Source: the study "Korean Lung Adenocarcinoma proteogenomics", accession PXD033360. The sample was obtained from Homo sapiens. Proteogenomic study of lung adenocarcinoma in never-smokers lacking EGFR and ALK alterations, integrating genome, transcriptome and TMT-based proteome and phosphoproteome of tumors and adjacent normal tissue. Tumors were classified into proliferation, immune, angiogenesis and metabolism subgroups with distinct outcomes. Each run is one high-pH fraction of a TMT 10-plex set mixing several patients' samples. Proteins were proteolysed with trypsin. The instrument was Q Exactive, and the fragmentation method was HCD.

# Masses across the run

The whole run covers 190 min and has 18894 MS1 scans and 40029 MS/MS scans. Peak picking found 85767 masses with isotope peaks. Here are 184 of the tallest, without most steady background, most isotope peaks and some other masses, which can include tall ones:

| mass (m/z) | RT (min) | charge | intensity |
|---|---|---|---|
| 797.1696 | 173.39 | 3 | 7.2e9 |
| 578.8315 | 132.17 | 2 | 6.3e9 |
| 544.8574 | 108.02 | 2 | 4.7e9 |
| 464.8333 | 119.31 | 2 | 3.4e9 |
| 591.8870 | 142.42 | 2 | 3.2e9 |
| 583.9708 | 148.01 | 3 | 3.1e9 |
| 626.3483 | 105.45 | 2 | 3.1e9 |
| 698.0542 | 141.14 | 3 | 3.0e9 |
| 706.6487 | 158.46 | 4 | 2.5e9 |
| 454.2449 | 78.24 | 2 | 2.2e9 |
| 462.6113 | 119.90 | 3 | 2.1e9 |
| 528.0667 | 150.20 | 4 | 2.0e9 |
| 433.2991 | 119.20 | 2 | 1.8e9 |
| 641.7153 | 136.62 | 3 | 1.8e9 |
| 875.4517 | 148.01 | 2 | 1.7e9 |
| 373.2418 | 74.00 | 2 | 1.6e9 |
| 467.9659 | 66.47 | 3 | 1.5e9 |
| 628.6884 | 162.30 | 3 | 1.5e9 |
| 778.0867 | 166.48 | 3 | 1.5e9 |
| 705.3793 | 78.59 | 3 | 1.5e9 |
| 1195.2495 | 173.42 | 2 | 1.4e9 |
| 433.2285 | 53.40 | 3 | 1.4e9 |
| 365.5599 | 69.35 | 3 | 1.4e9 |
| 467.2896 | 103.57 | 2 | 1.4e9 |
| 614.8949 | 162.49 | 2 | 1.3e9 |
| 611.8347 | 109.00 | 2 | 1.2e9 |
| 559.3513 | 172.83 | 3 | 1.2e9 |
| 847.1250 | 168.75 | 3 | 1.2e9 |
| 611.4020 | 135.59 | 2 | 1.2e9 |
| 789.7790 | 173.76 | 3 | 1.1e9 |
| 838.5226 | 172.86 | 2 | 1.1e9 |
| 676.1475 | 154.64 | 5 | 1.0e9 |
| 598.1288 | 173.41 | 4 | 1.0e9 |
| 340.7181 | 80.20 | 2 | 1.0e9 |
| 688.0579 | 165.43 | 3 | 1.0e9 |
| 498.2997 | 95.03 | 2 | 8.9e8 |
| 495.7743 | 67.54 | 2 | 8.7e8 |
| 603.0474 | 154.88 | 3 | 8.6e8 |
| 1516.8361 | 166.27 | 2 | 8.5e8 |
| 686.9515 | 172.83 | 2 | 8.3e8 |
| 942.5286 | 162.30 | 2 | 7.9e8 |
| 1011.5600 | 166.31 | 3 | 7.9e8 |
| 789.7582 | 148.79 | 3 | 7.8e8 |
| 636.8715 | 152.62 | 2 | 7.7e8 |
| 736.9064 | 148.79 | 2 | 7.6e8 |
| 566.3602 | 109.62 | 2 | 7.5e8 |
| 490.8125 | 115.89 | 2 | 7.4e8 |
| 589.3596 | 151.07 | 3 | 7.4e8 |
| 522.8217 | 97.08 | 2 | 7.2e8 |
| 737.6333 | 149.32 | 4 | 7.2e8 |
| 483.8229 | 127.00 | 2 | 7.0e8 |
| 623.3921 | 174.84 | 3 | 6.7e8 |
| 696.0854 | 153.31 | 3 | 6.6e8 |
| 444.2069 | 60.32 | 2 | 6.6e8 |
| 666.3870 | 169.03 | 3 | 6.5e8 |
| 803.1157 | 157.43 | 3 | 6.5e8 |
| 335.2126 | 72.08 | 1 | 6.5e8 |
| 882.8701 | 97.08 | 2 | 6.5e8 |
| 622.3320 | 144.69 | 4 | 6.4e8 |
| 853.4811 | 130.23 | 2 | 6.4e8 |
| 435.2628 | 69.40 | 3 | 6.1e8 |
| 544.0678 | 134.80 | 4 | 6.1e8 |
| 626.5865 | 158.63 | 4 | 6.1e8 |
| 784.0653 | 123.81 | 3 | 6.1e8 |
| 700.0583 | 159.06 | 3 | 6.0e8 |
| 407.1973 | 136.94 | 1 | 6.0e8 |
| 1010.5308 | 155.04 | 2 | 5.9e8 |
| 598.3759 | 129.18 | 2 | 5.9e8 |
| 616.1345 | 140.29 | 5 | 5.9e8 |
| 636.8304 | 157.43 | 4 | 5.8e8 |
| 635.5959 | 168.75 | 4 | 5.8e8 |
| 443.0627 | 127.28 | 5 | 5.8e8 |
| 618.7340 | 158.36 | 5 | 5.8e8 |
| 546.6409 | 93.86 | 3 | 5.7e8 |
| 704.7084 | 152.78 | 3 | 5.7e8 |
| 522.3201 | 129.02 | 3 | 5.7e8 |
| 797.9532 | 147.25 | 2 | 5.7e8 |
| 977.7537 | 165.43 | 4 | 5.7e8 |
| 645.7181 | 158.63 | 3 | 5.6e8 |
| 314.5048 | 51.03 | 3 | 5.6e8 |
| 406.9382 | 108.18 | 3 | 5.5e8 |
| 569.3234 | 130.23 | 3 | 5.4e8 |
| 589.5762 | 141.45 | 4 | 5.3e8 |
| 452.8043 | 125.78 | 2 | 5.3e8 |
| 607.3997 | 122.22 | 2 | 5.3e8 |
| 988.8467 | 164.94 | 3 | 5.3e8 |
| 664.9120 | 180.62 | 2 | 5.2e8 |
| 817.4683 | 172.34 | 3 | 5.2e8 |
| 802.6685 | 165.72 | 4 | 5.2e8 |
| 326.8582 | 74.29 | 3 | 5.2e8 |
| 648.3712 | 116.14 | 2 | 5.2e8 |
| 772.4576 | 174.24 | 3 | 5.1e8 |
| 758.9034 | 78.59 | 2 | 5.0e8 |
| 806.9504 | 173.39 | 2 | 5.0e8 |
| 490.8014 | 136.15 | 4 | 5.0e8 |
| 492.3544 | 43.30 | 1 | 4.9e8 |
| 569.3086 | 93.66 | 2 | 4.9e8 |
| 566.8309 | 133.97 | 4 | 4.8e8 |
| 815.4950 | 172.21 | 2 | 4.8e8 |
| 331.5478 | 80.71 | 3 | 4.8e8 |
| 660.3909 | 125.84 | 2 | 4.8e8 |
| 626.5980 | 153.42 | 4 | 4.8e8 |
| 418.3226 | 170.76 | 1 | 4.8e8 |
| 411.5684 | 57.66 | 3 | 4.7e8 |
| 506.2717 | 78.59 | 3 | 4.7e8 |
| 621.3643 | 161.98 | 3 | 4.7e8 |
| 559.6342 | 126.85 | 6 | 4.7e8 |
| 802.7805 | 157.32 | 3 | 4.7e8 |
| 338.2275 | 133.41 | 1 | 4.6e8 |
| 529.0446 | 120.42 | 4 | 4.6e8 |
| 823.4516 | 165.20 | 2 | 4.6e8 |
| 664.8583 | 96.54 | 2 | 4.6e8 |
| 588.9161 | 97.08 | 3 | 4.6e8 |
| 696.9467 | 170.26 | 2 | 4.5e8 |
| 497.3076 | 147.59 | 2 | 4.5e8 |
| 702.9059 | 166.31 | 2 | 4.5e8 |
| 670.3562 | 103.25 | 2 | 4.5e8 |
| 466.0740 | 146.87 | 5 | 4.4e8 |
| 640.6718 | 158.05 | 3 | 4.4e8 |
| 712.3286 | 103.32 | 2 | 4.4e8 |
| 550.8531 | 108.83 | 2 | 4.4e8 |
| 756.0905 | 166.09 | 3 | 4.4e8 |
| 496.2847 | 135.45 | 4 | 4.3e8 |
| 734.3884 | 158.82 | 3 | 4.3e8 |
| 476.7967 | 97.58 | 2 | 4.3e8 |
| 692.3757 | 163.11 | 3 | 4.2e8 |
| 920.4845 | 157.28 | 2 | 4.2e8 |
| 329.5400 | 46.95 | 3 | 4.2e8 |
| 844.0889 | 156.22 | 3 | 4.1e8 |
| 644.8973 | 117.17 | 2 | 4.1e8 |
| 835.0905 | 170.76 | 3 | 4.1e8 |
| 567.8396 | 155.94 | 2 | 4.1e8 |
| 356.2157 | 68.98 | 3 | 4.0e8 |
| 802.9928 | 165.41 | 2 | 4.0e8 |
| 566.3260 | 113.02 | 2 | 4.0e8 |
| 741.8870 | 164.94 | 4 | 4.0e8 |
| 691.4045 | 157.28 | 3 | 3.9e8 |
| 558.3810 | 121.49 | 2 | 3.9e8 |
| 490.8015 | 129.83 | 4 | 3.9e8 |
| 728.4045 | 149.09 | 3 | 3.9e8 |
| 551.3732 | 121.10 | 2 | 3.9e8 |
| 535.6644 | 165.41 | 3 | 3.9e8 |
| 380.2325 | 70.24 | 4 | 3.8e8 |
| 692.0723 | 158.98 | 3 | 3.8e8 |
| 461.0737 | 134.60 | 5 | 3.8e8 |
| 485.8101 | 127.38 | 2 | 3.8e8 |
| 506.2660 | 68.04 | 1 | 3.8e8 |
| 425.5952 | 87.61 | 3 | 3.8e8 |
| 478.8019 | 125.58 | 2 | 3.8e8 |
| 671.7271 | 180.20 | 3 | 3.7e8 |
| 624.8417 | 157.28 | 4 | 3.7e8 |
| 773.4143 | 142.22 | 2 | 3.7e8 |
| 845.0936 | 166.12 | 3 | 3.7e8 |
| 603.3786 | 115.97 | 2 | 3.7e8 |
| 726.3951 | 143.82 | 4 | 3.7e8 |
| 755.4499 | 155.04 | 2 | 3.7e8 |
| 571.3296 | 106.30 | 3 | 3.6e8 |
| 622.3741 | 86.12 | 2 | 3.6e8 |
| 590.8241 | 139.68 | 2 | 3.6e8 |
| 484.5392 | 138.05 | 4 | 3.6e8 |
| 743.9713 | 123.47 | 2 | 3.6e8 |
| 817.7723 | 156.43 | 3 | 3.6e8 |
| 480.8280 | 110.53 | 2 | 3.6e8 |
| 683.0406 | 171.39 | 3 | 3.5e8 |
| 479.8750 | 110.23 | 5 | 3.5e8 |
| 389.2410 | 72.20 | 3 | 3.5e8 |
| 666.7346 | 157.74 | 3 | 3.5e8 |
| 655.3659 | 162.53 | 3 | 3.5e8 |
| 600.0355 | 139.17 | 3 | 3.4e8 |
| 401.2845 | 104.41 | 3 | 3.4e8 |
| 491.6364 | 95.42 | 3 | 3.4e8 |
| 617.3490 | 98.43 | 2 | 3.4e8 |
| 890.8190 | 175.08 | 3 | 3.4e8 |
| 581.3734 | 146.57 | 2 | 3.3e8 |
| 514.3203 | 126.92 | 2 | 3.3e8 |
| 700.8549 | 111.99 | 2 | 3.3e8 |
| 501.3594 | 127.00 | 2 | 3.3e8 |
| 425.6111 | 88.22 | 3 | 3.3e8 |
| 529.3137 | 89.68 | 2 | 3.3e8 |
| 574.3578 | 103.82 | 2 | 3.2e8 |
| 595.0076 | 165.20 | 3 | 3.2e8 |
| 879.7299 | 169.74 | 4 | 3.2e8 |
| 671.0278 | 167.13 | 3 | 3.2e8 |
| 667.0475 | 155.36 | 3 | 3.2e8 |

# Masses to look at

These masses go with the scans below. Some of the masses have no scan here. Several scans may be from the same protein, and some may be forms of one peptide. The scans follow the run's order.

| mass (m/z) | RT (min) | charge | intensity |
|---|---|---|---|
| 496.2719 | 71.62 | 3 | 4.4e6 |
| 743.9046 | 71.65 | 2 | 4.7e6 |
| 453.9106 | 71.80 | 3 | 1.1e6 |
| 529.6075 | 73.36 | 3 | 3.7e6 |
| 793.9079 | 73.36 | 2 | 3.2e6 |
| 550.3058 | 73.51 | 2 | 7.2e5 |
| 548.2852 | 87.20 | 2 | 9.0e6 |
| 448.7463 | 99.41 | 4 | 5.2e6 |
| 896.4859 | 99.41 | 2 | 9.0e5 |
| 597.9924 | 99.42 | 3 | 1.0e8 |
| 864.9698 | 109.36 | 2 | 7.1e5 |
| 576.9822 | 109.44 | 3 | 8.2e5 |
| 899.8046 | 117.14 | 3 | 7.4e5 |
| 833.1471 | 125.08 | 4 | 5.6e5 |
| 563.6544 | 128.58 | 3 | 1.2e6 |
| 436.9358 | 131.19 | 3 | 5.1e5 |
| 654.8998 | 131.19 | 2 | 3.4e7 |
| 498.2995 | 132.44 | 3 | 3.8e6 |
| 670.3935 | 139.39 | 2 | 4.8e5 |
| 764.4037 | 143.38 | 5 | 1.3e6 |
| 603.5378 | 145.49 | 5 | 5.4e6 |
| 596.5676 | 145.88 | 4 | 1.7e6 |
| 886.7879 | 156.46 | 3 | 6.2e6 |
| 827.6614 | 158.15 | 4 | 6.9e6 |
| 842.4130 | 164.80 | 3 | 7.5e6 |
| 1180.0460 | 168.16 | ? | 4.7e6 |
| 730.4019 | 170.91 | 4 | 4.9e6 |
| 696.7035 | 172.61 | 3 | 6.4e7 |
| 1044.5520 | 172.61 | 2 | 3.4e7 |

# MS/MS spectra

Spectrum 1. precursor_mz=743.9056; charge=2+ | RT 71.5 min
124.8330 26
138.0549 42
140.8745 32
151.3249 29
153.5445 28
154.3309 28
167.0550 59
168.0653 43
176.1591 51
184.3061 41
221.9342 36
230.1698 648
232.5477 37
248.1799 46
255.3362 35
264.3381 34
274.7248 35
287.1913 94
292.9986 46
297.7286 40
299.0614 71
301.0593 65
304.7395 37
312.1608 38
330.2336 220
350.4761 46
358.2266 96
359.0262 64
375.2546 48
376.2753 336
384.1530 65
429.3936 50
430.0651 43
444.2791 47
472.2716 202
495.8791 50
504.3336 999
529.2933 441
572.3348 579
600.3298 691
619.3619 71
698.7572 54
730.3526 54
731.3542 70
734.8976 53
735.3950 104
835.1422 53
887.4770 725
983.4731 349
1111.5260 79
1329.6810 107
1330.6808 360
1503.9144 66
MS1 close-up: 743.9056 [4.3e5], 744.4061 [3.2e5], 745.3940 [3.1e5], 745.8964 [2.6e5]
Leading candidate: (tmt)-GANGAPGNDGAK(tmt)
Estimated confidence: confident
Assignments: 504.3336 is y3; 887.4770 is y7; 600.3298 is b5; 230.1698 is cleaved tag; 572.3348 is a5; 529.2933 is b4; 983.4731 is b9; 376.2753 is y1; 330.2336 is a2; 472.2716 is b3; 735.3950 is precursor-NH3^2; 358.2266 is b2; 287.1913 is b1; 1111.5260 is b11; 619.3619 is y4; 384.1530 is int(PGND); 734.8976 is precursor-H2O^2; 444.2791 is a3

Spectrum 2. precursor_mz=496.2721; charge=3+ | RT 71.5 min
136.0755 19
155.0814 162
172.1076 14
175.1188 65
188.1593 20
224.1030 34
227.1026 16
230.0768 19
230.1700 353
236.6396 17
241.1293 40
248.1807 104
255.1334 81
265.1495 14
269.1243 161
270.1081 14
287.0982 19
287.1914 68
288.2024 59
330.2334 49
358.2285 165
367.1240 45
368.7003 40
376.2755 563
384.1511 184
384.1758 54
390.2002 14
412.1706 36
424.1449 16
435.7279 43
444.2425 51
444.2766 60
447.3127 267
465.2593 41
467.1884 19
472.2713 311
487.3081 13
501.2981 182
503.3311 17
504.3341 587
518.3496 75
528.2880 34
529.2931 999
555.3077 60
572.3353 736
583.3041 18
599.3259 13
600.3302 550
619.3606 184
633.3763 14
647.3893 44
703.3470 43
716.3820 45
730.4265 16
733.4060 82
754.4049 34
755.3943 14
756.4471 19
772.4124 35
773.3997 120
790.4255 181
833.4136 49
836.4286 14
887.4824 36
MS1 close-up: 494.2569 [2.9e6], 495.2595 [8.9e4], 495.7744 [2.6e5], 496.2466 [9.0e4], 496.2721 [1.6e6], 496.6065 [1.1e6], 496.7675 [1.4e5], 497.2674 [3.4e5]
Same neutral mass as scan 1, in a different charge state and at about the same time. The peaks in common include that scan's b2, b3, b4, b5, y1, y3, y4 and y7.
Leading candidate: (tmt)-GANGAPGNDGAK(tmt)
Estimated confidence: confident
Assignments: 529.2931 is b4; 572.3353 is a5; 504.3341 is y3; 376.2755 is y1; 600.3302 is b5; 230.1700 is cleaved tag; 472.2713 is b3; 447.3127 is y2; 384.1511 is int(PGND); 619.3606 is y4; 501.2981 is a4; 790.4255 is y6; 358.2285 is b2; 155.0814 is int(PG); 269.1243 is int(PGN); 773.3997 is y6-NH3; 733.4060 is y5; 287.1914 is b1; 444.2766 is a3; 444.2425 is y7^2; 330.2334 is a2; 716.3820 is y5-NH3; 435.7279 is y7-NH3^2; 887.4824 is y7; 772.4124 is y6-H2O; 754.4049 is b7; 287.0982 is int(GND); 230.0768 is int(ND); 583.3041 is b5-NH3; 487.3081 is y3-NH3

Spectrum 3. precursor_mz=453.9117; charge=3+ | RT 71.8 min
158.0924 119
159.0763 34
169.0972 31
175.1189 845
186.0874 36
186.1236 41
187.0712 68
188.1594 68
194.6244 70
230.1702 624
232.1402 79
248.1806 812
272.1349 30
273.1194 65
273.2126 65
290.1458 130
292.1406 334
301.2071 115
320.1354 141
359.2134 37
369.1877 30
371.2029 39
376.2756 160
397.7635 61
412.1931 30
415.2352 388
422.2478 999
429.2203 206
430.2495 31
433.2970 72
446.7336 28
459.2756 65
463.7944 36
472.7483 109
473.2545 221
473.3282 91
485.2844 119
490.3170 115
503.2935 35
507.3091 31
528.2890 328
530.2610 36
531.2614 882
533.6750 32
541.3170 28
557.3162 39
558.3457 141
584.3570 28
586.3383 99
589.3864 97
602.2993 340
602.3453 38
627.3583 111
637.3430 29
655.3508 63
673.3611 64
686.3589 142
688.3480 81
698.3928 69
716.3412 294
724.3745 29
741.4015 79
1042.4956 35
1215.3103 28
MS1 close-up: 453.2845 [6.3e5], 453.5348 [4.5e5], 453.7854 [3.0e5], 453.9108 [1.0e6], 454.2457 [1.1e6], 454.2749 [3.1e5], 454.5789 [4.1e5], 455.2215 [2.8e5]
Leading candidate: (tmt)-ADDANVVRDR
Estimated confidence: confident
Assignments: 531.2614 is b3; 175.1189 is y1; 230.1702 is cleaved tag; 415.2352 is y7^2; 602.2993 is b4; 528.2890 is y4-NH3; 716.3412 is b5; 429.2203 is y3-NH3; 290.1458 is y2; 158.0924 is y1-NH3; 301.2071 is b1; 627.3583 is y5-NH3; 472.7483 is y8^2; 688.3480 is a5; 741.4015 is y6-NH3; 187.0712 is int(DA); 273.2126 is a1; 273.1194 is y2-NH3; 371.2029 is y6-NH3^2; 530.2610 is y9^2; 186.0874 is int(AN); 1042.4956 is y9-NH3; 159.0763 is int(DA-CO); 272.1349 is y2-H2O

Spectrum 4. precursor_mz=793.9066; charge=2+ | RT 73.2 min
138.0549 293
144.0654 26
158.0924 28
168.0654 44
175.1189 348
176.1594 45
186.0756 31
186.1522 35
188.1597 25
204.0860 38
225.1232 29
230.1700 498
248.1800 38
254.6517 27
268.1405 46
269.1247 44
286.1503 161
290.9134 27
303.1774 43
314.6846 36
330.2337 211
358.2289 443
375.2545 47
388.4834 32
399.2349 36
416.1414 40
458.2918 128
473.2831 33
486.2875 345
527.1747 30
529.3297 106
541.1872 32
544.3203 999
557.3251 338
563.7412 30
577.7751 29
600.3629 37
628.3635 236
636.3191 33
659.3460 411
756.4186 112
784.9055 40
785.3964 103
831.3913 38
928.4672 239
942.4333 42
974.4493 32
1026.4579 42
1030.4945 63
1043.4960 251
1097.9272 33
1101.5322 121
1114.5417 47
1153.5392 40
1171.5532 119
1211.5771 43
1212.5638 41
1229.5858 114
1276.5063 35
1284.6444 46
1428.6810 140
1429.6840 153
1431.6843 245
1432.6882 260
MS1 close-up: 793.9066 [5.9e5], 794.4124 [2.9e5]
Leading candidate: (tmt)-QQAAQGDDAGLQR
Estimated confidence: confident
Assignments: 544.3203 is y5; 230.1700 is cleaved tag; 358.2289 is b1; 659.3460 is y6; 175.1189 is y1; 486.2875 is b2; 557.3251 is b3; 1043.4960 is b8; 928.4672 is b7; 628.3635 is b4; 330.2337 is a1; 286.1503 is y2-NH3; 458.2918 is a2; 1101.5322 is y11; 1171.5532 is b10; 1229.5858 is y12; 756.4186 is b5; 529.3297 is a3; 785.3964 is precursor-NH3^2; 1030.4945 is y10; 1114.5417 is b9; 1284.6444 is b11; 303.1774 is y2; 1211.5771 is y12-H2O; 942.4333 is y9-NH3; 1212.5638 is y12-NH3; 1153.5392 is b10-H2O; 784.9055 is precursor-H2O^2; 416.1414 is int(QGDD); 831.3913 is y8; 600.3629 is a4; 399.2349 is y3-NH3; 473.2831 is y4; 158.0924 is y1-NH3

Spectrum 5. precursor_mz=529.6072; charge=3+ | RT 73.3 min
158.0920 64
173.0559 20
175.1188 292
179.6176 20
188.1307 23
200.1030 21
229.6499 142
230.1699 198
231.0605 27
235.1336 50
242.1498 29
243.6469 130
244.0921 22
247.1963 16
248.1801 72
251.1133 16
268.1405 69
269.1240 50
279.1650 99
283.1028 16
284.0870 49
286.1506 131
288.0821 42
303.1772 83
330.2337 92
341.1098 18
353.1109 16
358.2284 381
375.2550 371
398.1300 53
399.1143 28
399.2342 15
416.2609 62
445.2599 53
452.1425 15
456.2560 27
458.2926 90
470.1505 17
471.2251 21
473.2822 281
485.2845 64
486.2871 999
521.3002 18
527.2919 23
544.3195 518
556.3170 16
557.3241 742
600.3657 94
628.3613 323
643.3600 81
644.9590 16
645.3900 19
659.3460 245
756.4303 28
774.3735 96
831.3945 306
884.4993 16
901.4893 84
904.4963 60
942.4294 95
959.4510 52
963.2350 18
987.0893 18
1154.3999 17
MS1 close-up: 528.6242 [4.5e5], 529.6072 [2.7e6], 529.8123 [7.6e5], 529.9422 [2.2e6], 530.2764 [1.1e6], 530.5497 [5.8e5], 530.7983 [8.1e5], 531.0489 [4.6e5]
The same neutral mass as scan 4, at another charge and at about the same time. Recurring here: scan 4's b3, b4, y1, y2, y4, y5, y6 and y8.
Leading candidate: (tmt)-QQAAQGDDAGLQR
Estimated confidence: confident
Assignments: 486.2871 is b2; 557.3241 is b3; 544.3195 is y5; 358.2284 is b1; 628.3613 is b4; 831.3945 is y8; 175.1188 is y1; 473.2822 is y4; 659.3460 is y6; 230.1699 is cleaved tag; 286.1506 is y2-NH3; 774.3735 is y7; 942.4294 is y9-NH3; 600.3657 is a4; 330.2337 is a1; 458.2926 is a2; 303.1772 is y2; 158.0920 is y1-NH3; 416.2609 is y3; 959.4510 is y9; 288.0821 is int(GDD); 242.1498 is int(LQ); 231.0605 is int(DD); 456.2560 is y4-NH3; 527.2919 is y5-NH3; 244.0921 is int(DAG); 200.1030 is int(QA); 471.2251 is y9-H2O^2; 173.0559 is int(GD); 399.2342 is y3-NH3

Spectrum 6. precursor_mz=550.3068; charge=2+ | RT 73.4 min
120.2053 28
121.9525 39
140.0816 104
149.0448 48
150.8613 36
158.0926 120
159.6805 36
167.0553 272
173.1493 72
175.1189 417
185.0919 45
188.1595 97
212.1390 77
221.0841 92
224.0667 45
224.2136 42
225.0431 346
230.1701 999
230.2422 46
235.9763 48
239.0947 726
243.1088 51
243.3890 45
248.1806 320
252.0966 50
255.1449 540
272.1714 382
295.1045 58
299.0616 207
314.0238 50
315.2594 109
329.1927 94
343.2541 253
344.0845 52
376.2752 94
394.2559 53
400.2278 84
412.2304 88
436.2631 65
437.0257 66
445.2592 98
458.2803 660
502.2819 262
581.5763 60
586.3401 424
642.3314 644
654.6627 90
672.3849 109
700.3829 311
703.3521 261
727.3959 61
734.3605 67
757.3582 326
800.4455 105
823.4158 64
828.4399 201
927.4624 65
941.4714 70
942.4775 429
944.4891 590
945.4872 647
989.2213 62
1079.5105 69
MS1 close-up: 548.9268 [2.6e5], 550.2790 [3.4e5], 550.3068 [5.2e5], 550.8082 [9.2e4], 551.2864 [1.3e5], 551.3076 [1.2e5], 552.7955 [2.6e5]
Leading candidate: (tmt)-LDQNQPR
Estimated confidence: confident
Assignments: 230.1701 is cleaved tag; 458.2803 is b2; 642.3314 is y5; 255.1449 is y2-NH3; 586.3401 is b3; 175.1189 is y1; 272.1714 is y2; 757.3582 is y6; 700.3829 is b4; 343.2541 is b1; 828.4399 is b5; 158.0926 is y1-NH3; 672.3849 is a4; 315.2594 is a1; 800.4455 is a5; 400.2278 is y3

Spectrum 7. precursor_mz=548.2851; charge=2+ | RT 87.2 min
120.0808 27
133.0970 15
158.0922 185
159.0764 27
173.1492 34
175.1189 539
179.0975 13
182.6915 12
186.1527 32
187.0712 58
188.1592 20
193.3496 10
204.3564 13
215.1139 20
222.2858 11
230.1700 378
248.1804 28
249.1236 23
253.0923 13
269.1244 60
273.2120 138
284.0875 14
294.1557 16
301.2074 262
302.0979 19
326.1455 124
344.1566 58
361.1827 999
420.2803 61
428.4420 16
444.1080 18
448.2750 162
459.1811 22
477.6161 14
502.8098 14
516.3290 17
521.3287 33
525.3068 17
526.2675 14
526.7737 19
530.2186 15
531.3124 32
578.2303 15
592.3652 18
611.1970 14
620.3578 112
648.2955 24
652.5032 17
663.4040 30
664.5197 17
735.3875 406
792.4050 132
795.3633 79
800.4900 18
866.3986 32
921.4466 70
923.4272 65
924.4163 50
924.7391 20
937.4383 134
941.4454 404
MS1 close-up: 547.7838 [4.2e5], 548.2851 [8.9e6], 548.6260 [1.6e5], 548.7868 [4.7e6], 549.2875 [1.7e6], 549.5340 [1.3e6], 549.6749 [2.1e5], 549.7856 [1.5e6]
Leading candidate: (tmt)-AFTADGER
Estimated confidence: confident
Assignments: 361.1827 is y3; 175.1189 is y1; 735.3875 is b5; 230.1700 is cleaved tag; 301.2074 is b1; 158.0922 is y1-NH3; 448.2750 is b2; 273.2120 is a1; 792.4050 is b6; 620.3578 is b4; 795.3633 is y7; 921.4466 is b7; 420.2803 is a2; 344.1566 is y3-NH3; 187.0712 is int(AD); 521.3287 is a3; 531.3124 is b3-H2O; 120.0808 is F immonium; 159.0764 is int(AD-CO); 648.2955 is y6; 249.1236 is int(FT); 459.1811 is y4-NH3; 302.0979 is int(DGE); 592.3652 is a4; 530.2186 is y5-NH3; 284.0875 is int(DGE-H2O)

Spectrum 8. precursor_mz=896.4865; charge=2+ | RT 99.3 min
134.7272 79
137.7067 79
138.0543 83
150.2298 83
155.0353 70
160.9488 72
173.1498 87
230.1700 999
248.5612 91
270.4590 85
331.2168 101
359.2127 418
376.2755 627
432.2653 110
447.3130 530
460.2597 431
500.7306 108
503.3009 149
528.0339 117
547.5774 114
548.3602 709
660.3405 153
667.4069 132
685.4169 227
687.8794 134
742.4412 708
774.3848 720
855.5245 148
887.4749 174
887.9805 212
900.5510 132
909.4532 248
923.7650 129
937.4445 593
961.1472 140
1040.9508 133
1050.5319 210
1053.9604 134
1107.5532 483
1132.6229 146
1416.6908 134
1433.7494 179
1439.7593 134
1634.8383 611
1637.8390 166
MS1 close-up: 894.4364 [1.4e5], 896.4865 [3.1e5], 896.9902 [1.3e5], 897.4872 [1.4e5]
Leading candidate: (tmt)-ETAENYLGHTAK(tmt)
Estimated confidence: confident
Assignments: 230.1700 is cleaved tag; 774.3848 is b5; 548.3602 is y3; 742.4412 is y5; 376.2755 is y1; 937.4445 is b6; 447.3130 is y2; 1107.5532 is b8; 460.2597 is b2; 359.2127 is b1; 909.4532 is a6; 685.4169 is y4; 887.9805 is precursor-NH3^2; 1050.5319 is b7; 1433.7494 is y11; 887.4749 is precursor-H2O^2; 660.3405 is b4; 503.3009 is a3; 855.5245 is y6; 1132.6229 is y8; 1416.6908 is b11; 667.4069 is y4-H2O; 432.2653 is a2; 331.2168 is a1

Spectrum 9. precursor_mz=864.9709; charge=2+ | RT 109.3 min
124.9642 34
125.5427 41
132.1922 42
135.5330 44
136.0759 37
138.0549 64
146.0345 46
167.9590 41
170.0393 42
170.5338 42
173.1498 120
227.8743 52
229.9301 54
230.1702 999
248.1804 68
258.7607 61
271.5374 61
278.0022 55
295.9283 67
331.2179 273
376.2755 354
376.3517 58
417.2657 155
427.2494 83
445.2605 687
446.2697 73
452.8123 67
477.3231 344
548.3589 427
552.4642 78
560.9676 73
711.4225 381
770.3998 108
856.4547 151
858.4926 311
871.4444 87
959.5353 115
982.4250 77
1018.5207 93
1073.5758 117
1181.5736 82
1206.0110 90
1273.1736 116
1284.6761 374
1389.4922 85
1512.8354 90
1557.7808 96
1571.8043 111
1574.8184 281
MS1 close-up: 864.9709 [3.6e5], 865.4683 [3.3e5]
Leading candidate: (tmt)-TNPNNTFYATK(tmt)
Estimated confidence: confident
Assignments: 230.1702 is cleaved tag; 445.2605 is b2; 548.3589 is y3; 711.4225 is y4; 1284.6761 is y9; 376.2755 is y1; 477.3231 is y2; 858.4926 is y5; 331.2179 is b1; 417.2657 is a2; 856.4547 is precursor-NH3^2; 1073.5758 is y7; 959.5353 is y6; 770.3998 is b5; 1018.5207 is b7; 871.4444 is b6; 427.2494 is b2-H2O; 1181.5736 is b8; 136.0759 is Y immonium

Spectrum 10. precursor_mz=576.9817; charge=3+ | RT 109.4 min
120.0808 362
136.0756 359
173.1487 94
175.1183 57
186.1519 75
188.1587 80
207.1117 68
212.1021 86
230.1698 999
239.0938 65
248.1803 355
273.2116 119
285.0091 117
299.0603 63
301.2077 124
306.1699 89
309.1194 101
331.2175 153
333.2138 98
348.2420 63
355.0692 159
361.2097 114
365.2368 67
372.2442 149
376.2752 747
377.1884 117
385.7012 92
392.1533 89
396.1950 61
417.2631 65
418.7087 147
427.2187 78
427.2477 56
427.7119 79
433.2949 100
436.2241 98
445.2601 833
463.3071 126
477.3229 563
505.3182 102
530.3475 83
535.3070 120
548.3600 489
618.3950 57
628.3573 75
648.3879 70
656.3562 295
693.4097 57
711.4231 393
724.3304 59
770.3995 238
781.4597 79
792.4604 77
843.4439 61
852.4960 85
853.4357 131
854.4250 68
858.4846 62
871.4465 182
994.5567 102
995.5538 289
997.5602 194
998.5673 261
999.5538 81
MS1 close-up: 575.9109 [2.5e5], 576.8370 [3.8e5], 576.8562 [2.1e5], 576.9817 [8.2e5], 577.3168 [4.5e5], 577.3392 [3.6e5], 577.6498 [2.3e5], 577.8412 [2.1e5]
The same neutral mass as scan 9, in a different charge state and at about the same time. Recurring here: that scan's b2, b5, b6, y1, y2, y3, y4 and y5.
Leading candidate: (tmt)-TNPNNTFYATK(tmt)
Estimated confidence: confident
Assignments: 230.1698 is cleaved tag; 445.2601 is b2; 376.2752 is y1; 477.3229 is y2; 548.3600 is y3; 711.4231 is y4; 120.0808 is F immonium; 136.0756 is Y immonium; 656.3562 is b4; 770.3995 is b5; 871.4465 is b6; 331.2175 is b1; 853.4357 is b6-H2O; 212.1021 is int(NP); 530.3475 is y3-H2O; 628.3573 is a4; 854.4250 is b6-NH3; 417.2631 is a2; 858.4846 is y5; 693.4097 is y4-H2O; 427.2477 is b2-H2O

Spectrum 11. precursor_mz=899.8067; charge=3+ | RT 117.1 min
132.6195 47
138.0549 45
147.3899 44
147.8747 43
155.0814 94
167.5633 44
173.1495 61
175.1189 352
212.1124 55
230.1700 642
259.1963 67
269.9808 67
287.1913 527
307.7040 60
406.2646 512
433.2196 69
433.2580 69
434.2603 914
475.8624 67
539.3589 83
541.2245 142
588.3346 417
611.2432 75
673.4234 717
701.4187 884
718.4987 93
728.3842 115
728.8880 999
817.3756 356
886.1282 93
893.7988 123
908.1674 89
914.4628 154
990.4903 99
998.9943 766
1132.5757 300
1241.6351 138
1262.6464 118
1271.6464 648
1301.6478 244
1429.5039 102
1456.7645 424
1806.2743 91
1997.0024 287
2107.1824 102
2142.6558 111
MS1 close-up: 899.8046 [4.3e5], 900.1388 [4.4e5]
Leading candidate: (tmt)-GFPGLP(ox)GPSGEPGK(tmt)QGPSGASGER
Estimated confidence: unlikely
Assignments: 728.8880 is y13^2; 434.2603 is b2; 701.4187 is b5; 998.9943 is y19^2; 673.4234 is a5; 230.1700 is cleaved tag; 287.1913 is b1; 406.2646 is a2; 1456.7645 is y13; 588.3346 is b4; 817.3756 is y9; 175.1189 is y1; 1132.5757 is y22^2; 1997.0024 is y19; 541.2245 is int(P(ox)GPSGE); 1241.6351 is b11; 893.7988 is precursor-H2O^3; 990.4903 is y19-NH3^2; 155.0814 is int(PG); 259.1963 is a1

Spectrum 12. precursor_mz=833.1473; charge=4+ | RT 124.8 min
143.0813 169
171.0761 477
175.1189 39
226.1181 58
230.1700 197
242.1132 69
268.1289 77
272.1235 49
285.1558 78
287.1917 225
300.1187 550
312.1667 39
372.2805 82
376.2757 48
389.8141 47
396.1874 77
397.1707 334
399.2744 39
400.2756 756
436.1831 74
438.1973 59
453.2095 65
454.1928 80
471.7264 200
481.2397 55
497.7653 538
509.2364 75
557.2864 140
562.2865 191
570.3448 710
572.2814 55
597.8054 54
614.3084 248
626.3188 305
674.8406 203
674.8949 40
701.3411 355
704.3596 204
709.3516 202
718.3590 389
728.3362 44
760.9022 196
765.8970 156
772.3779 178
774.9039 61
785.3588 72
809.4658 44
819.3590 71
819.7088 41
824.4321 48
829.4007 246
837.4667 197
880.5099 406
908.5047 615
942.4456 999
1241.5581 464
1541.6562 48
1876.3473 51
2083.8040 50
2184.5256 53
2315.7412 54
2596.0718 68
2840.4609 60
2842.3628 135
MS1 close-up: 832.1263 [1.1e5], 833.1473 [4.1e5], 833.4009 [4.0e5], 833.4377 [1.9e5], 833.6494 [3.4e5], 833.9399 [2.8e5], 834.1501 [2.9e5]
Leading candidate: (tmt)-GLP(ox)GP(ox)PGAP(ox)GPQGFQGPP(ox)GEP(ox)GEP(ox)GASGPMGPR
Estimated confidence: unlikely
Lower-ranked matches: (tmt)-GLP(ox)GPP(ox)GAP(ox)GPQGFQGP(ox)PGEP(ox)GEP(ox)GASGPMGPR (unlikely)
These differ only in where the modification sits.
Assignments (top candidate): 942.4456 is y10; 400.2756 is b2; 570.3448 is b4; 908.5047 is b8; 300.1187 is int(P(ox)GE); 171.0761 is int(P(ox)G); 1241.5581 is y13; 880.5099 is a8; 701.3411 is y7; 397.1707 is int(PP(ox)GE); 614.3084 is y6; 829.4007 is y9; 287.1917 is b1; 471.7264 is y10^2; 837.4667 is b7; 230.1700 is cleaved tag; 772.3779 is y8; 143.0813 is int(P(ox)G-CO); 557.2864 is y5; 372.2805 is a2; 268.1289 is int(GP(ox)P); 396.1874 is int(P(ox)GPQ); 509.2364 is int(P(ox)GP(ox)PGA); 819.3590 is y17^2; 242.1132 is int(GAP(ox)); 453.2095 is int(P(ox)GPQG); 438.1973 is int(P(ox)GP(ox)PG); 226.1181 is int(PQ); 312.1667 is y3-NH3; 175.1189 is y1

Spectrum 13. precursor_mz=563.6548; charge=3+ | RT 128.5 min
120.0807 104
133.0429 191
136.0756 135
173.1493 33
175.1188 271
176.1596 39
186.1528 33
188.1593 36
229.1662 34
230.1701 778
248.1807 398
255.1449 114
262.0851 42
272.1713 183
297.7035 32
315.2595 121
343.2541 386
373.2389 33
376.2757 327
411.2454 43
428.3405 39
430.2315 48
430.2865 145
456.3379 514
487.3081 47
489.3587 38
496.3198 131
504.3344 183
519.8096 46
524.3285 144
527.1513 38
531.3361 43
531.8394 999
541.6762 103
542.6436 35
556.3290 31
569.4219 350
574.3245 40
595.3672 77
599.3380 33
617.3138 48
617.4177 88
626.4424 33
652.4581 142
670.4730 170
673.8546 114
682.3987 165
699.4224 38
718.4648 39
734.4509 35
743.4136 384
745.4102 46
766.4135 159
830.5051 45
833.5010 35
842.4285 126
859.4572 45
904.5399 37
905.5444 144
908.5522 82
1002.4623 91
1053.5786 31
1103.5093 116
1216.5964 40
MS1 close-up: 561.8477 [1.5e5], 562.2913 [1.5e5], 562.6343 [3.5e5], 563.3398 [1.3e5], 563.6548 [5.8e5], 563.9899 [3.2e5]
Leading candidate: (tmt)-LLLTC(cam)C(cam)SALRPR
Estimated confidence: confident
Assignments: 230.1701 is cleaved tag; 456.3379 is b2; 343.2541 is b1; 569.4219 is b3; 175.1188 is y1; 133.0429 is C(cam) immonium; 272.1713 is y2; 670.4730 is b4; 682.3987 is y6-NH3; 524.3285 is y4-NH3; 652.4581 is b4-H2O; 842.4285 is y7-NH3; 315.2595 is a1; 1103.5093 is y9-NH3; 673.8546 is y11^2; 255.1449 is y2-NH3; 1002.4623 is y8-NH3; 595.3672 is y5-NH3; 617.3138 is y10^2; 430.2315 is y7^2; 859.4572 is y7; 830.5051 is b5; 411.2454 is y3-NH3; 1216.5964 is y10-NH3; 428.3405 is a2; 699.4224 is y6

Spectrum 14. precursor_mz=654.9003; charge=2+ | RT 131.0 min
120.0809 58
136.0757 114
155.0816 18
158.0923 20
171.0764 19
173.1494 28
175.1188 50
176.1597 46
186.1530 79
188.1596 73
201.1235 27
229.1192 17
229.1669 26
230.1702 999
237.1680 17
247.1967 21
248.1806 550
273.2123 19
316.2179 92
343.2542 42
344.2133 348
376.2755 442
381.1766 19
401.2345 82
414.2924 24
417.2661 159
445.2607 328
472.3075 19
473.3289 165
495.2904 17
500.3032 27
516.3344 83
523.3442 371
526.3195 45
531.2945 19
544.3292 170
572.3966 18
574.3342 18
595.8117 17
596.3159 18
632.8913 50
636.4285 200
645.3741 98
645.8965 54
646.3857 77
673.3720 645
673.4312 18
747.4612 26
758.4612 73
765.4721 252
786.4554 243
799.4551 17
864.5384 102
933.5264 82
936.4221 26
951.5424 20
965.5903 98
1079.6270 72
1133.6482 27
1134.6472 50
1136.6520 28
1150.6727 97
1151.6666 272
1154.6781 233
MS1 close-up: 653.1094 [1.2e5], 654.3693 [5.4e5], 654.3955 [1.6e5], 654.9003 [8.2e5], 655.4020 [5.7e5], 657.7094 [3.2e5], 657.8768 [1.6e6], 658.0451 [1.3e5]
Leading candidate: (tmt)-NTVEIFK(tmt)
Estimated confidence: confident
Assignments: 230.1702 is cleaved tag; 673.3720 is b4; 376.2755 is y1; 523.3442 is y2; 344.2133 is b1; 445.2607 is b2; 765.4721 is y4; 786.4554 is b5; 636.4285 is y3; 544.3292 is b3; 417.2661 is a2; 864.5384 is y5; 645.3741 is a4; 965.5903 is y6; 316.2179 is a1; 516.3344 is a3; 933.5264 is b6; 646.3857 is precursor-NH3^2; 758.4612 is a5; 120.0809 is F immonium; 645.8965 is precursor-H2O^2; 526.3195 is b3-H2O; 201.1235 is int(TV); 747.4612 is y4-H2O; 229.1192 is int(VE)

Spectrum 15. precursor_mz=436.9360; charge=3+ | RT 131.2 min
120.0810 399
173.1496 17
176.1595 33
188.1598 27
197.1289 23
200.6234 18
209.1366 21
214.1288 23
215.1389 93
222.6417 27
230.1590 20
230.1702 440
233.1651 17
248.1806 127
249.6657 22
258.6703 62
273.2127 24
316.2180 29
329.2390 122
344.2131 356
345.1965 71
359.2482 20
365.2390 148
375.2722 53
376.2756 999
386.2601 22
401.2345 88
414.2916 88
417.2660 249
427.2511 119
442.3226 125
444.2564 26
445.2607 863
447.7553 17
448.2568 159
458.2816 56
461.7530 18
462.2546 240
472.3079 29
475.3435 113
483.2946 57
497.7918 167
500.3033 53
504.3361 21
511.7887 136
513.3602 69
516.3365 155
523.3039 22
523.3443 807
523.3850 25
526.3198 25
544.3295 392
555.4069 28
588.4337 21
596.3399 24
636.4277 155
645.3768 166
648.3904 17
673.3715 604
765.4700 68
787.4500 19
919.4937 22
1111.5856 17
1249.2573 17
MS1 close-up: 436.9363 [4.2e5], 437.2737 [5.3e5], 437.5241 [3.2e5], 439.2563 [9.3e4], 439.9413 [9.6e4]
The same neutral mass as scan 14, in a different charge state and at about the same time. The peaks in common include scan 14's b1, b2, b3, b4, y1, y2, y3 and y4.
Leading candidate: (tmt)-NTVEIFK(tmt)
Estimated confidence: confident
Assignments: 376.2756 is y1; 445.2607 is b2; 523.3443 is y2; 673.3715 is b4; 230.1702 is cleaved tag; 120.0810 is F immonium; 544.3295 is b3; 344.2131 is b1; 417.2660 is a2; 645.3768 is a4; 636.4277 is y3; 516.3365 is a3; 427.2511 is b2-H2O; 765.4700 is y4; 483.2946 is y6^2; 316.2180 is a1; 526.3198 is b3-H2O; 359.2482 is y1-NH3

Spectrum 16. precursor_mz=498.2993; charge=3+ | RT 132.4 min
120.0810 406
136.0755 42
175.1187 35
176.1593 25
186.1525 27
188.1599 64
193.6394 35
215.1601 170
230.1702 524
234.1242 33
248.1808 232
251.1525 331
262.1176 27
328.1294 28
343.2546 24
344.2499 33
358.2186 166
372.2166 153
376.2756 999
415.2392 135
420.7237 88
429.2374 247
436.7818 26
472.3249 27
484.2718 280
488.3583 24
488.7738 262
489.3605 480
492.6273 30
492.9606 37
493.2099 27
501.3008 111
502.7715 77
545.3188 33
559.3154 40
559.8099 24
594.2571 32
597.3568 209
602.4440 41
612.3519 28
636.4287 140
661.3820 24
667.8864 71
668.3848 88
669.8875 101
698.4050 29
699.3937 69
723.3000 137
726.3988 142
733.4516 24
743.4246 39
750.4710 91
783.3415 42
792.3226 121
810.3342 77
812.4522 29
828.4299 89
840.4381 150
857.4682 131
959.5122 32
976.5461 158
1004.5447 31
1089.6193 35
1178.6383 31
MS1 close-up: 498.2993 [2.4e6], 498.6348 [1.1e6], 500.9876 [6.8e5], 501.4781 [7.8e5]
Leading candidate: (tmt)-RDLENFLK(tmt)
Estimated confidence: confident
Assignments: 376.2756 is y1; 230.1702 is cleaved tag; 489.3605 is y2; 120.0810 is F immonium; 251.1525 is b2^2; 484.2718 is b2-NH3; 429.2374 is b5^2; 597.3568 is b3-NH3; 976.5461 is a6; 372.2166 is b4^2; 840.4381 is b5-NH3; 726.3988 is b4-NH3; 636.4287 is y3; 857.4682 is b5; 501.3008 is b2; 750.4710 is y4; 420.7237 is b5-NH3^2; 502.7715 is b6^2; 559.3154 is b7^2; 743.4246 is b4; 492.9606 is precursor-NH3^3 13C; 1089.6193 is y7-H2O; 193.6394 is b1^2; 234.1242 is int(NF-CO); 1004.5447 is b6; 492.6273 is precursor-NH3^3; 262.1176 is int(NF); 733.4516 is y4-NH3

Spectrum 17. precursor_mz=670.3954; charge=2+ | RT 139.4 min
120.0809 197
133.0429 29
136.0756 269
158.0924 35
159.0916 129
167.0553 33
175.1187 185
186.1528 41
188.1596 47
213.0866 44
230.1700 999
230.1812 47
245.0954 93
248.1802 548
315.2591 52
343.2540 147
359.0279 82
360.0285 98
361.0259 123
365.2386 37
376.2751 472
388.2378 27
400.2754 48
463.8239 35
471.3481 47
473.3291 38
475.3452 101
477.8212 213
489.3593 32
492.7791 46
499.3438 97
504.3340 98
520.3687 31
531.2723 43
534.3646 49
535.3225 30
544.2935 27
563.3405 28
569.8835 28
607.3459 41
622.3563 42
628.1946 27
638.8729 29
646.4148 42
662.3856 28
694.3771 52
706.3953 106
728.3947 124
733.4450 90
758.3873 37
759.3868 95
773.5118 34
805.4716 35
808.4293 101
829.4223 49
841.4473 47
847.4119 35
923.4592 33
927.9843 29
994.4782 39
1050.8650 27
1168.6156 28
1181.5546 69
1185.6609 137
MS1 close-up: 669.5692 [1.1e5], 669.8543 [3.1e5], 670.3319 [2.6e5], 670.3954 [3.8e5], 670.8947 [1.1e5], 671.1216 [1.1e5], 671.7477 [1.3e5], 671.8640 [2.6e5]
Leading candidate: (tmt)-LGVFSAC(cam)K(tmt)
Estimated confidence: confident
Assignments: 230.1700 is cleaved tag; 376.2751 is y1; 120.0809 is F immonium; 343.2540 is b1; 499.3438 is b3; 733.4450 is b5; 315.2591 is a1; 694.3771 is y4; 400.2754 is b2; 471.3481 is a3; 841.4473 is y5; 646.4148 is b4; 607.3459 is y3; 133.0429 is C(cam) immonium

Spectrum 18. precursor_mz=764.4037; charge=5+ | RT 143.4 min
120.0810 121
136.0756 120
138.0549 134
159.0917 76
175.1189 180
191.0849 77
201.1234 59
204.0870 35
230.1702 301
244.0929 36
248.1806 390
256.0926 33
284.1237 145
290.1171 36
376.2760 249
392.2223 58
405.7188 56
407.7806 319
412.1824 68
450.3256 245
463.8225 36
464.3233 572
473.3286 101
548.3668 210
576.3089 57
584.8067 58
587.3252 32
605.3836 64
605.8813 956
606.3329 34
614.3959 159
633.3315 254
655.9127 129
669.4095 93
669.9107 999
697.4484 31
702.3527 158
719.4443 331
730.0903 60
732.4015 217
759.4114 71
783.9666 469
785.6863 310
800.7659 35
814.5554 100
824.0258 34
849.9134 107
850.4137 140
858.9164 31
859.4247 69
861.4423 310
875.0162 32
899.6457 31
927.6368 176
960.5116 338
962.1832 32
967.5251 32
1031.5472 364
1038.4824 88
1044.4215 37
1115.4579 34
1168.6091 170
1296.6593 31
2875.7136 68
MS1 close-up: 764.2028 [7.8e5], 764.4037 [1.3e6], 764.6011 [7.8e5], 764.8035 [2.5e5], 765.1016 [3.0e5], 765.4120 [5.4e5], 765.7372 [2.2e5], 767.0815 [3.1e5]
Leading candidate: (tmt)-K(tmt)LNIPADQVELSM(ox)GMSADFQHAVEVGSTNVR
Estimated confidence: possible
Lower-ranked matches: (tmt)-K(tmt)LNIPADQVELSMGM(ox)SADFQHAVEVGSTNVR (possible)
These differ only in where the modification sits.
Assignments (top candidate): 669.9107 is b8^2; 605.8813 is b7^2; 464.3233 is b4^2; 783.9666 is b10^2; 1031.5472 is y10; 960.5116 is y9; 719.4443 is b9^2; 407.7806 is b3^2; 861.4423 is y8; 230.1702 is cleaved tag; 633.3315 is y6; 732.4015 is y7; 548.3668 is b6^2; 175.1189 is y1; 927.6368 is b4; 1168.6091 is y11; 284.1237 is int(PAD); 850.4137 is y16-H2O^2 13C; 120.0810 is F immonium; 849.9134 is y16-H2O^2; 814.5554 is b3; 412.1824 is int(PADQ); 201.1234 is int(LS); 584.8067 is y11^2; 576.3089 is y5; 290.1171 is int(MSA); 244.0929 is int(DQ); 875.0162 is b12-H2O^2; 858.9164 is y16^2; 899.6457 is a4; 1296.6593 is y12

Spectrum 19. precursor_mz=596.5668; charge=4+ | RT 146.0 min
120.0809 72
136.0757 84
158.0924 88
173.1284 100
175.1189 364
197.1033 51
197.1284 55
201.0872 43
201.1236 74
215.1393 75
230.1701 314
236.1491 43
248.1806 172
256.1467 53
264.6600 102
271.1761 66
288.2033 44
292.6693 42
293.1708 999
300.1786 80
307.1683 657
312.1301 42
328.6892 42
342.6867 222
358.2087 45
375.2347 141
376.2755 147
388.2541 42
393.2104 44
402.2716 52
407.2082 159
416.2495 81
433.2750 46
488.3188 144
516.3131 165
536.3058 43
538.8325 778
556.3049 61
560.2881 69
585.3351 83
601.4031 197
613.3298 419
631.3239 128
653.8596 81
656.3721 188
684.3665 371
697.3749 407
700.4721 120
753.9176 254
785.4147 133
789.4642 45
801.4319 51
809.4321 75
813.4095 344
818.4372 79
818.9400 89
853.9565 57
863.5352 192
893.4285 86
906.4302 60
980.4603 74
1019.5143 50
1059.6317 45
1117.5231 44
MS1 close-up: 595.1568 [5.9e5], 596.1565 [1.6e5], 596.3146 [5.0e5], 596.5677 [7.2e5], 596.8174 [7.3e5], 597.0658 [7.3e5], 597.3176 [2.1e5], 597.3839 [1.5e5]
Leading candidate: (tmt)-WM(ox)GGAELSDDGRYVLLSIR
Estimated confidence: probable
Assignments: 538.8325 is y9^2; 613.3298 is b4-CH4SO; 697.3749 is y12^2; 684.3665 is b5-CH4SO; 175.1189 is y1; 813.4095 is b6-CH4SO; 230.1701 is cleaved tag; 753.9176 is y13^2; 601.4031 is y5; 863.5352 is y7; 488.3188 is y4; 375.2347 is y3; 700.4721 is y6; 818.9400 is y14^2 13C; 158.0924 is y1-NH3; 136.0757 is Y immonium; 416.2495 is b1; 653.8596 is y11^2; 818.4372 is y14^2; 809.4321 is y14-H2O^2; 271.1761 is y2-NH3; 556.3049 is b3-CH4SO; 853.9565 is y15^2; 358.2087 is y3-NH3; 1059.6317 is y9-NH3; 288.2033 is y2; 236.1491 is y4-NH3^2; 388.2541 is a1

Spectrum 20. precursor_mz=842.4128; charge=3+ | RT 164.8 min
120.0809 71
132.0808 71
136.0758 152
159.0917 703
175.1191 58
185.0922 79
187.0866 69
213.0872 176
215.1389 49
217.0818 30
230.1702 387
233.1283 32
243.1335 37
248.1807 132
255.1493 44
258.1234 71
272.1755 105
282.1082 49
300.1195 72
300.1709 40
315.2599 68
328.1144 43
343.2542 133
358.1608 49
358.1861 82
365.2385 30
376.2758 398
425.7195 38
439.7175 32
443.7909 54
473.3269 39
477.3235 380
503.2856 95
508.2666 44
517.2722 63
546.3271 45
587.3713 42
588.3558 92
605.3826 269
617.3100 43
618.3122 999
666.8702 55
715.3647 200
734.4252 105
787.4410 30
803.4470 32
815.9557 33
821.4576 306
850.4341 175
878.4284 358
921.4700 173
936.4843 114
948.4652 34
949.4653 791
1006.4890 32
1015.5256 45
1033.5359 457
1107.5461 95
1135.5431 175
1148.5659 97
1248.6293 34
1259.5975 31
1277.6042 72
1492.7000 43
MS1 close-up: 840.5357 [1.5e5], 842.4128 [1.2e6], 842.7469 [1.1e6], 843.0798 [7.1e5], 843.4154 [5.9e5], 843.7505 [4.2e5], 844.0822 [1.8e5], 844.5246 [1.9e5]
Leading candidate: (tmt)-IC(cam)DPYAWLEDPDSEQTK(tmt)
Estimated confidence: confident
Assignments: 618.3122 is b3; 949.4653 is b6; 159.0917 is W immonium; 1033.5359 is y7; 376.2758 is y1; 230.1702 is cleaved tag; 477.3235 is y2; 878.4284 is b5; 821.4576 is y5; 605.3826 is y3; 715.3647 is b4; 213.0872 is int(DP); 850.4341 is a5; 1135.5431 is b7; 921.4700 is a6; 136.0758 is Y immonium; 343.2542 is b1; 936.4843 is y6; 272.1755 is int(WL-CO); 734.4252 is y4; 1148.5659 is y8; 1107.5461 is a7; 503.2856 is b2; 588.3558 is y3-NH3; 185.0922 is int(DP-CO); 1277.6042 is y9; 300.1195 is int(PDS); 258.1234 is int(AW); 315.2599 is a1; 517.2722 is y7^2; 282.1082 is int(PDS-H2O); 358.1608 is int(LED); 215.1389 is int(LE-CO); 1015.5256 is y7-H2O; 508.2666 is y7-H2O^2; 328.1144 is int(DPD); 1492.7000 is b10; 587.3713 is y3-H2O; 300.1709 is int(WL); 243.1335 is int(LE); 1248.6293 is b8; 803.4470 is y5-H2O; 1259.5975 is y9-H2O; 217.0818 is int(SE)

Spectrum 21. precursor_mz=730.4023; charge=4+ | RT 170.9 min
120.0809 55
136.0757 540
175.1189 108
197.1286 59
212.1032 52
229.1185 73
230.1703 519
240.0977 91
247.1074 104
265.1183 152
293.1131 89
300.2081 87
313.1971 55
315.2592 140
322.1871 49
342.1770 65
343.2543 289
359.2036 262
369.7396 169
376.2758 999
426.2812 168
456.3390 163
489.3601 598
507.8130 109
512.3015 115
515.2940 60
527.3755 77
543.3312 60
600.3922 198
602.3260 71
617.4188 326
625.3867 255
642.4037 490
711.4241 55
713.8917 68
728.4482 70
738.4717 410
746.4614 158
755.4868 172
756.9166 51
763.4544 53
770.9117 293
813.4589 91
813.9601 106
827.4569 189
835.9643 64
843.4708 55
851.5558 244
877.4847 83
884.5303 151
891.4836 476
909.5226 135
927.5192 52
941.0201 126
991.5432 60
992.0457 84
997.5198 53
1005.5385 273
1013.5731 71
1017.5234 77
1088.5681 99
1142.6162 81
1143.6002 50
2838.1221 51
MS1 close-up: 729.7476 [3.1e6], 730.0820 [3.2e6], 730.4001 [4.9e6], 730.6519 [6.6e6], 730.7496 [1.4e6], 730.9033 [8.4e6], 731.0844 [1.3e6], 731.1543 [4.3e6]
Leading candidate: (tmt)-IIADLEEEQRNLQVEYEQLK(tmt)
Estimated confidence: confident
Assignments: 376.2758 is y1; 489.3601 is y2; 136.0757 is Y immonium; 230.1703 is cleaved tag; 642.4037 is b4; 891.4836 is b13^2; 617.4188 is y3; 770.9117 is b11^2; 343.2543 is b1; 1005.5385 is b15^2; 600.3922 is y3-NH3; 827.4569 is b12^2; 755.4868 is b5; 456.3390 is b2; 746.4614 is y4; 265.1183 is int(EY-CO); 884.5303 is b6; 315.2592 is a1; 909.5226 is y5; 941.0201 is b14^2; 293.1131 is int(EY); 1142.6162 is b8; 527.3755 is b3; 229.1185 is int(DL); 1013.5731 is b7; 728.4482 is y4-H2O; 713.8917 is b10^2

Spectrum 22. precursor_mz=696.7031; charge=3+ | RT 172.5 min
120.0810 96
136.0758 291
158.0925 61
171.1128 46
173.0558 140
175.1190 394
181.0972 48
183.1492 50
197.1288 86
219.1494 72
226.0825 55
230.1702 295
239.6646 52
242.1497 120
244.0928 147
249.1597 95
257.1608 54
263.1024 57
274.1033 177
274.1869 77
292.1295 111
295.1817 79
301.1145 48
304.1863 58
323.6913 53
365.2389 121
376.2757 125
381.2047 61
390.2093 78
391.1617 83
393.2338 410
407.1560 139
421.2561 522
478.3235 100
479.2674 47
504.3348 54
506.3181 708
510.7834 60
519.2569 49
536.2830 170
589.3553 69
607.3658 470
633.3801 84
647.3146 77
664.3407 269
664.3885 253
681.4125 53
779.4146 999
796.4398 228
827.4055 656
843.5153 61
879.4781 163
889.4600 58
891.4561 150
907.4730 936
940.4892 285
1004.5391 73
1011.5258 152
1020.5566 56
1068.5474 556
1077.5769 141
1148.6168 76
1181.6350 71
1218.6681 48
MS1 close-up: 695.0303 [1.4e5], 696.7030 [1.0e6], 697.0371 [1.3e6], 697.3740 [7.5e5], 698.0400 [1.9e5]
Leading candidate: (tmt)-YITGDQLGALYQDFVR
Estimated confidence: confident
Assignments: 779.4146 is b5; 907.4730 is b6; 506.3181 is b2; 827.4055 is y6; 1068.5474 is y9; 421.2561 is y3; 607.3658 is b3; 393.2338 is b1; 175.1190 is y1; 230.1702 is cleaved tag; 136.0758 is Y immonium; 940.4892 is y7; 664.3407 is y5; 664.3885 is b4; 274.1033 is int(TGD); 536.2830 is y4; 879.4781 is a6; 1011.5258 is y8; 244.0928 is int(DQ); 1077.5769 is b8; 173.0558 is int(GD); 407.1560 is int(YQD); 365.2389 is a1; 242.1497 is int(QL); 292.1295 is int(YQ); 478.3235 is a2; 120.0810 is F immonium; 391.1617 is int(QDF); 647.3146 is y5-NH3; 274.1869 is y2; 1148.6168 is b9; 1181.6350 is y10; 589.3553 is b3-H2O; 158.0925 is y1-NH3; 889.4600 is b6-H2O; 263.1024 is int(DF); 1020.5566 is b7; 257.1608 is y2-NH3; 519.2569 is y4-NH3; 301.1145 is int(GDQ); 171.1128 is int(LG)

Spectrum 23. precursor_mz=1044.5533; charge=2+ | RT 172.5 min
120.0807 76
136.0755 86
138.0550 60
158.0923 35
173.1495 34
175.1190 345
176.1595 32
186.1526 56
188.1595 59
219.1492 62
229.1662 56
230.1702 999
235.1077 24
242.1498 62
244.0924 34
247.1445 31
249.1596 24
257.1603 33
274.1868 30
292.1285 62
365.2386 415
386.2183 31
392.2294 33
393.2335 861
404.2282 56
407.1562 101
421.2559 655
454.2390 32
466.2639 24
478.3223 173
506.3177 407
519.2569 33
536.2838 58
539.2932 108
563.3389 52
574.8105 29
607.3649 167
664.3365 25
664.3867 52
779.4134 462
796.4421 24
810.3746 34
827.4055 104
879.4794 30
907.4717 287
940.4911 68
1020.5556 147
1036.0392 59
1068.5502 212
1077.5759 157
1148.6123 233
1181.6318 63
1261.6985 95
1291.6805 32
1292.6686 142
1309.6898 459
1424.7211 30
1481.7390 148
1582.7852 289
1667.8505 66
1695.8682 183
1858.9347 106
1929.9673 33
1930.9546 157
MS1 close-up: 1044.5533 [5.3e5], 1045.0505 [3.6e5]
The same neutral mass as scan 22, at another charge and at about the same time. Recurring here: that scan's y2, y3, y4, y5, y6, y7, y9 and y10.
Leading candidate: (tmt)-YITGDQLGALYQDFVR
Estimated confidence: confident
Assignments: 230.1702 is cleaved tag; 393.2335 is b1; 421.2559 is y3; 779.4134 is b5; 1309.6898 is y11; 365.2386 is a1; 506.3177 is b2; 175.1190 is y1; 1582.7852 is y14; 907.4717 is b6; 1148.6123 is b9; 1068.5502 is y9; 1695.8682 is y15; 478.3223 is a2; 607.3649 is b3; 1077.5759 is b8; 1481.7390 is y13; 1020.5556 is b7; 1292.6686 is y11-NH3; 827.4055 is y6; 407.1562 is int(YQD); 1261.6985 is b10; 136.0755 is Y immonium; 120.0807 is F immonium; 940.4911 is y7; 1667.8505 is b13; 1181.6318 is y10; 292.1285 is int(YQ); 219.1492 is int(FV-CO); 242.1498 is int(QL); 1036.0392 is precursor-NH3^2; 536.2838 is y4; 404.2282 is y3-NH3; 664.3867 is b4; 158.0923 is y1-NH3; 244.0924 is int(DQ); 810.3746 is y6-NH3; 257.1603 is y2-NH3; 519.2569 is y4-NH3; 1291.6805 is y11-H2O; 247.1445 is int(FV); 1424.7211 is y12; 879.4794 is a6; 274.1868 is y2; 664.3365 is y5

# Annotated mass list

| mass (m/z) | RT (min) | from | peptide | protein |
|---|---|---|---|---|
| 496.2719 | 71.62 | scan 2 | (tmt)-GANGAPGNDGAK(tmt) | COL1A1 |
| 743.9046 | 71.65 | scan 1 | (tmt)-GANGAPGNDGAK(tmt) | COL1A1 |
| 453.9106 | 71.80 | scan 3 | (tmt)-ADDANVVRDR | COL1A1 |
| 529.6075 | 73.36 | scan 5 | (tmt)-QQAAQGDDAGLQR | UTRN |
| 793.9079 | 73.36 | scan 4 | (tmt)-QQAAQGDDAGLQR | UTRN |
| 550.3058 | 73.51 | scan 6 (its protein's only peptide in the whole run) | (tmt)-LDQNQPR | PAPLN (rests on one peptide) |
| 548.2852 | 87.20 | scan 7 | (tmt)-AFTADGER | HSPA9 |
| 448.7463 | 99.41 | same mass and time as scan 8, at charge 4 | (tmt)-ETAENYLGHTAK(tmt) | HSPA9 |
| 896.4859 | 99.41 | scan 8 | (tmt)-ETAENYLGHTAK(tmt) | HSPA9 |
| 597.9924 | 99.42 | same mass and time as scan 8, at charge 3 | (tmt)-ETAENYLGHTAK(tmt) | HSPA9 |
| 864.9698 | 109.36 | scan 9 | (tmt)-TNPNNTFYATK(tmt) | HSPA9 |
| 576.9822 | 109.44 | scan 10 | (tmt)-TNPNNTFYATK(tmt) | HSPA9 |
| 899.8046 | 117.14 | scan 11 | (tmt)-GFPGLP(ox)GPSGEPGK(tmt)QGPSGASGER (only a guess) | COL1A1, if the peptide is right |
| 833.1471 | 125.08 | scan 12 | (tmt)-GLP(ox)GP(ox)PGAP(ox)GPQGFQGPP(ox)GEP(ox)GEP(ox)GASGPMGPR (only a guess) | COL1A1, if the peptide is right |
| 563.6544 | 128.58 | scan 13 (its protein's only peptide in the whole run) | (tmt)-LLLTC(cam)C(cam)SALRPR | TMEM176A (rests on one peptide) |
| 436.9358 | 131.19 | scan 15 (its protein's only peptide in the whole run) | (tmt)-NTVEIFK(tmt) | PON2 (rests on one peptide) |
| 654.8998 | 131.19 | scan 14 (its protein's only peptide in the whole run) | (tmt)-NTVEIFK(tmt) | PON2 (rests on one peptide) |
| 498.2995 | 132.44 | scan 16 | (tmt)-RDLENFLK(tmt) | UTRN |
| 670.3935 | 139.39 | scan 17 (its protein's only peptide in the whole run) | (tmt)-LGVFSAC(cam)K(tmt) | KAT2A (rests on one peptide) |
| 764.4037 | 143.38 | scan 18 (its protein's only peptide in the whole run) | (tmt)-K(tmt)LNIPADQVELSM(ox)GMSADFQHAVEVGSTNVR (site uncertain) | PLPBP (rests on one peptide) |
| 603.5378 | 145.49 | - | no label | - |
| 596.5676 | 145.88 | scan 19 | (tmt)-WM(ox)GGAELSDDGRYVLLSIR | PREP |
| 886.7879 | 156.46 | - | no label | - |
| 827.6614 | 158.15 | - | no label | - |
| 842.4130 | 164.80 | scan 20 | (tmt)-IC(cam)DPYAWLEDPDSEQTK(tmt) | PREP |
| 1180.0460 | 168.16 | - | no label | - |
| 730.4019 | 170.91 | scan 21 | (tmt)-IIADLEEEQRNLQVEYEQLK(tmt) | UTRN |
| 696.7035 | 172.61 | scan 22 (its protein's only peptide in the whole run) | (tmt)-YITGDQLGALYQDFVR | ENO2 (rests on one peptide) |
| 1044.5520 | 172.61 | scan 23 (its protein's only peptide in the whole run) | (tmt)-YITGDQLGALYQDFVR | ENO2 (rests on one peptide) |

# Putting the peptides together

- Scans 1, 2 and 3: 2 peptides of Collagen alpha-1(I) chain (COL1A1, P02452). These scans cover residues 698-709 and 1218-1227 of its 1464 residues. Scans 11 and 12 may belong here too.
- Scans 4, 5, 16 and 21: 3 peptides of Utrophin (UTRN, P46939). These scans cover residues 1042-1054, 2450-2457 and 3266-3285 of its 3433 residues.
- Scans 7, 8, 9 and 10: 3 peptides of Stress-70 protein, mitochondrial (HSPA9, P38646). These scans cover residues 92-99, 111-121 and 176-187 of its 679 residues.
- Scans 19 and 20: 2 peptides of Prolyl endopeptidase (PREP, P48147). These scans cover residues 24-40 and 234-252 of its 710 residues.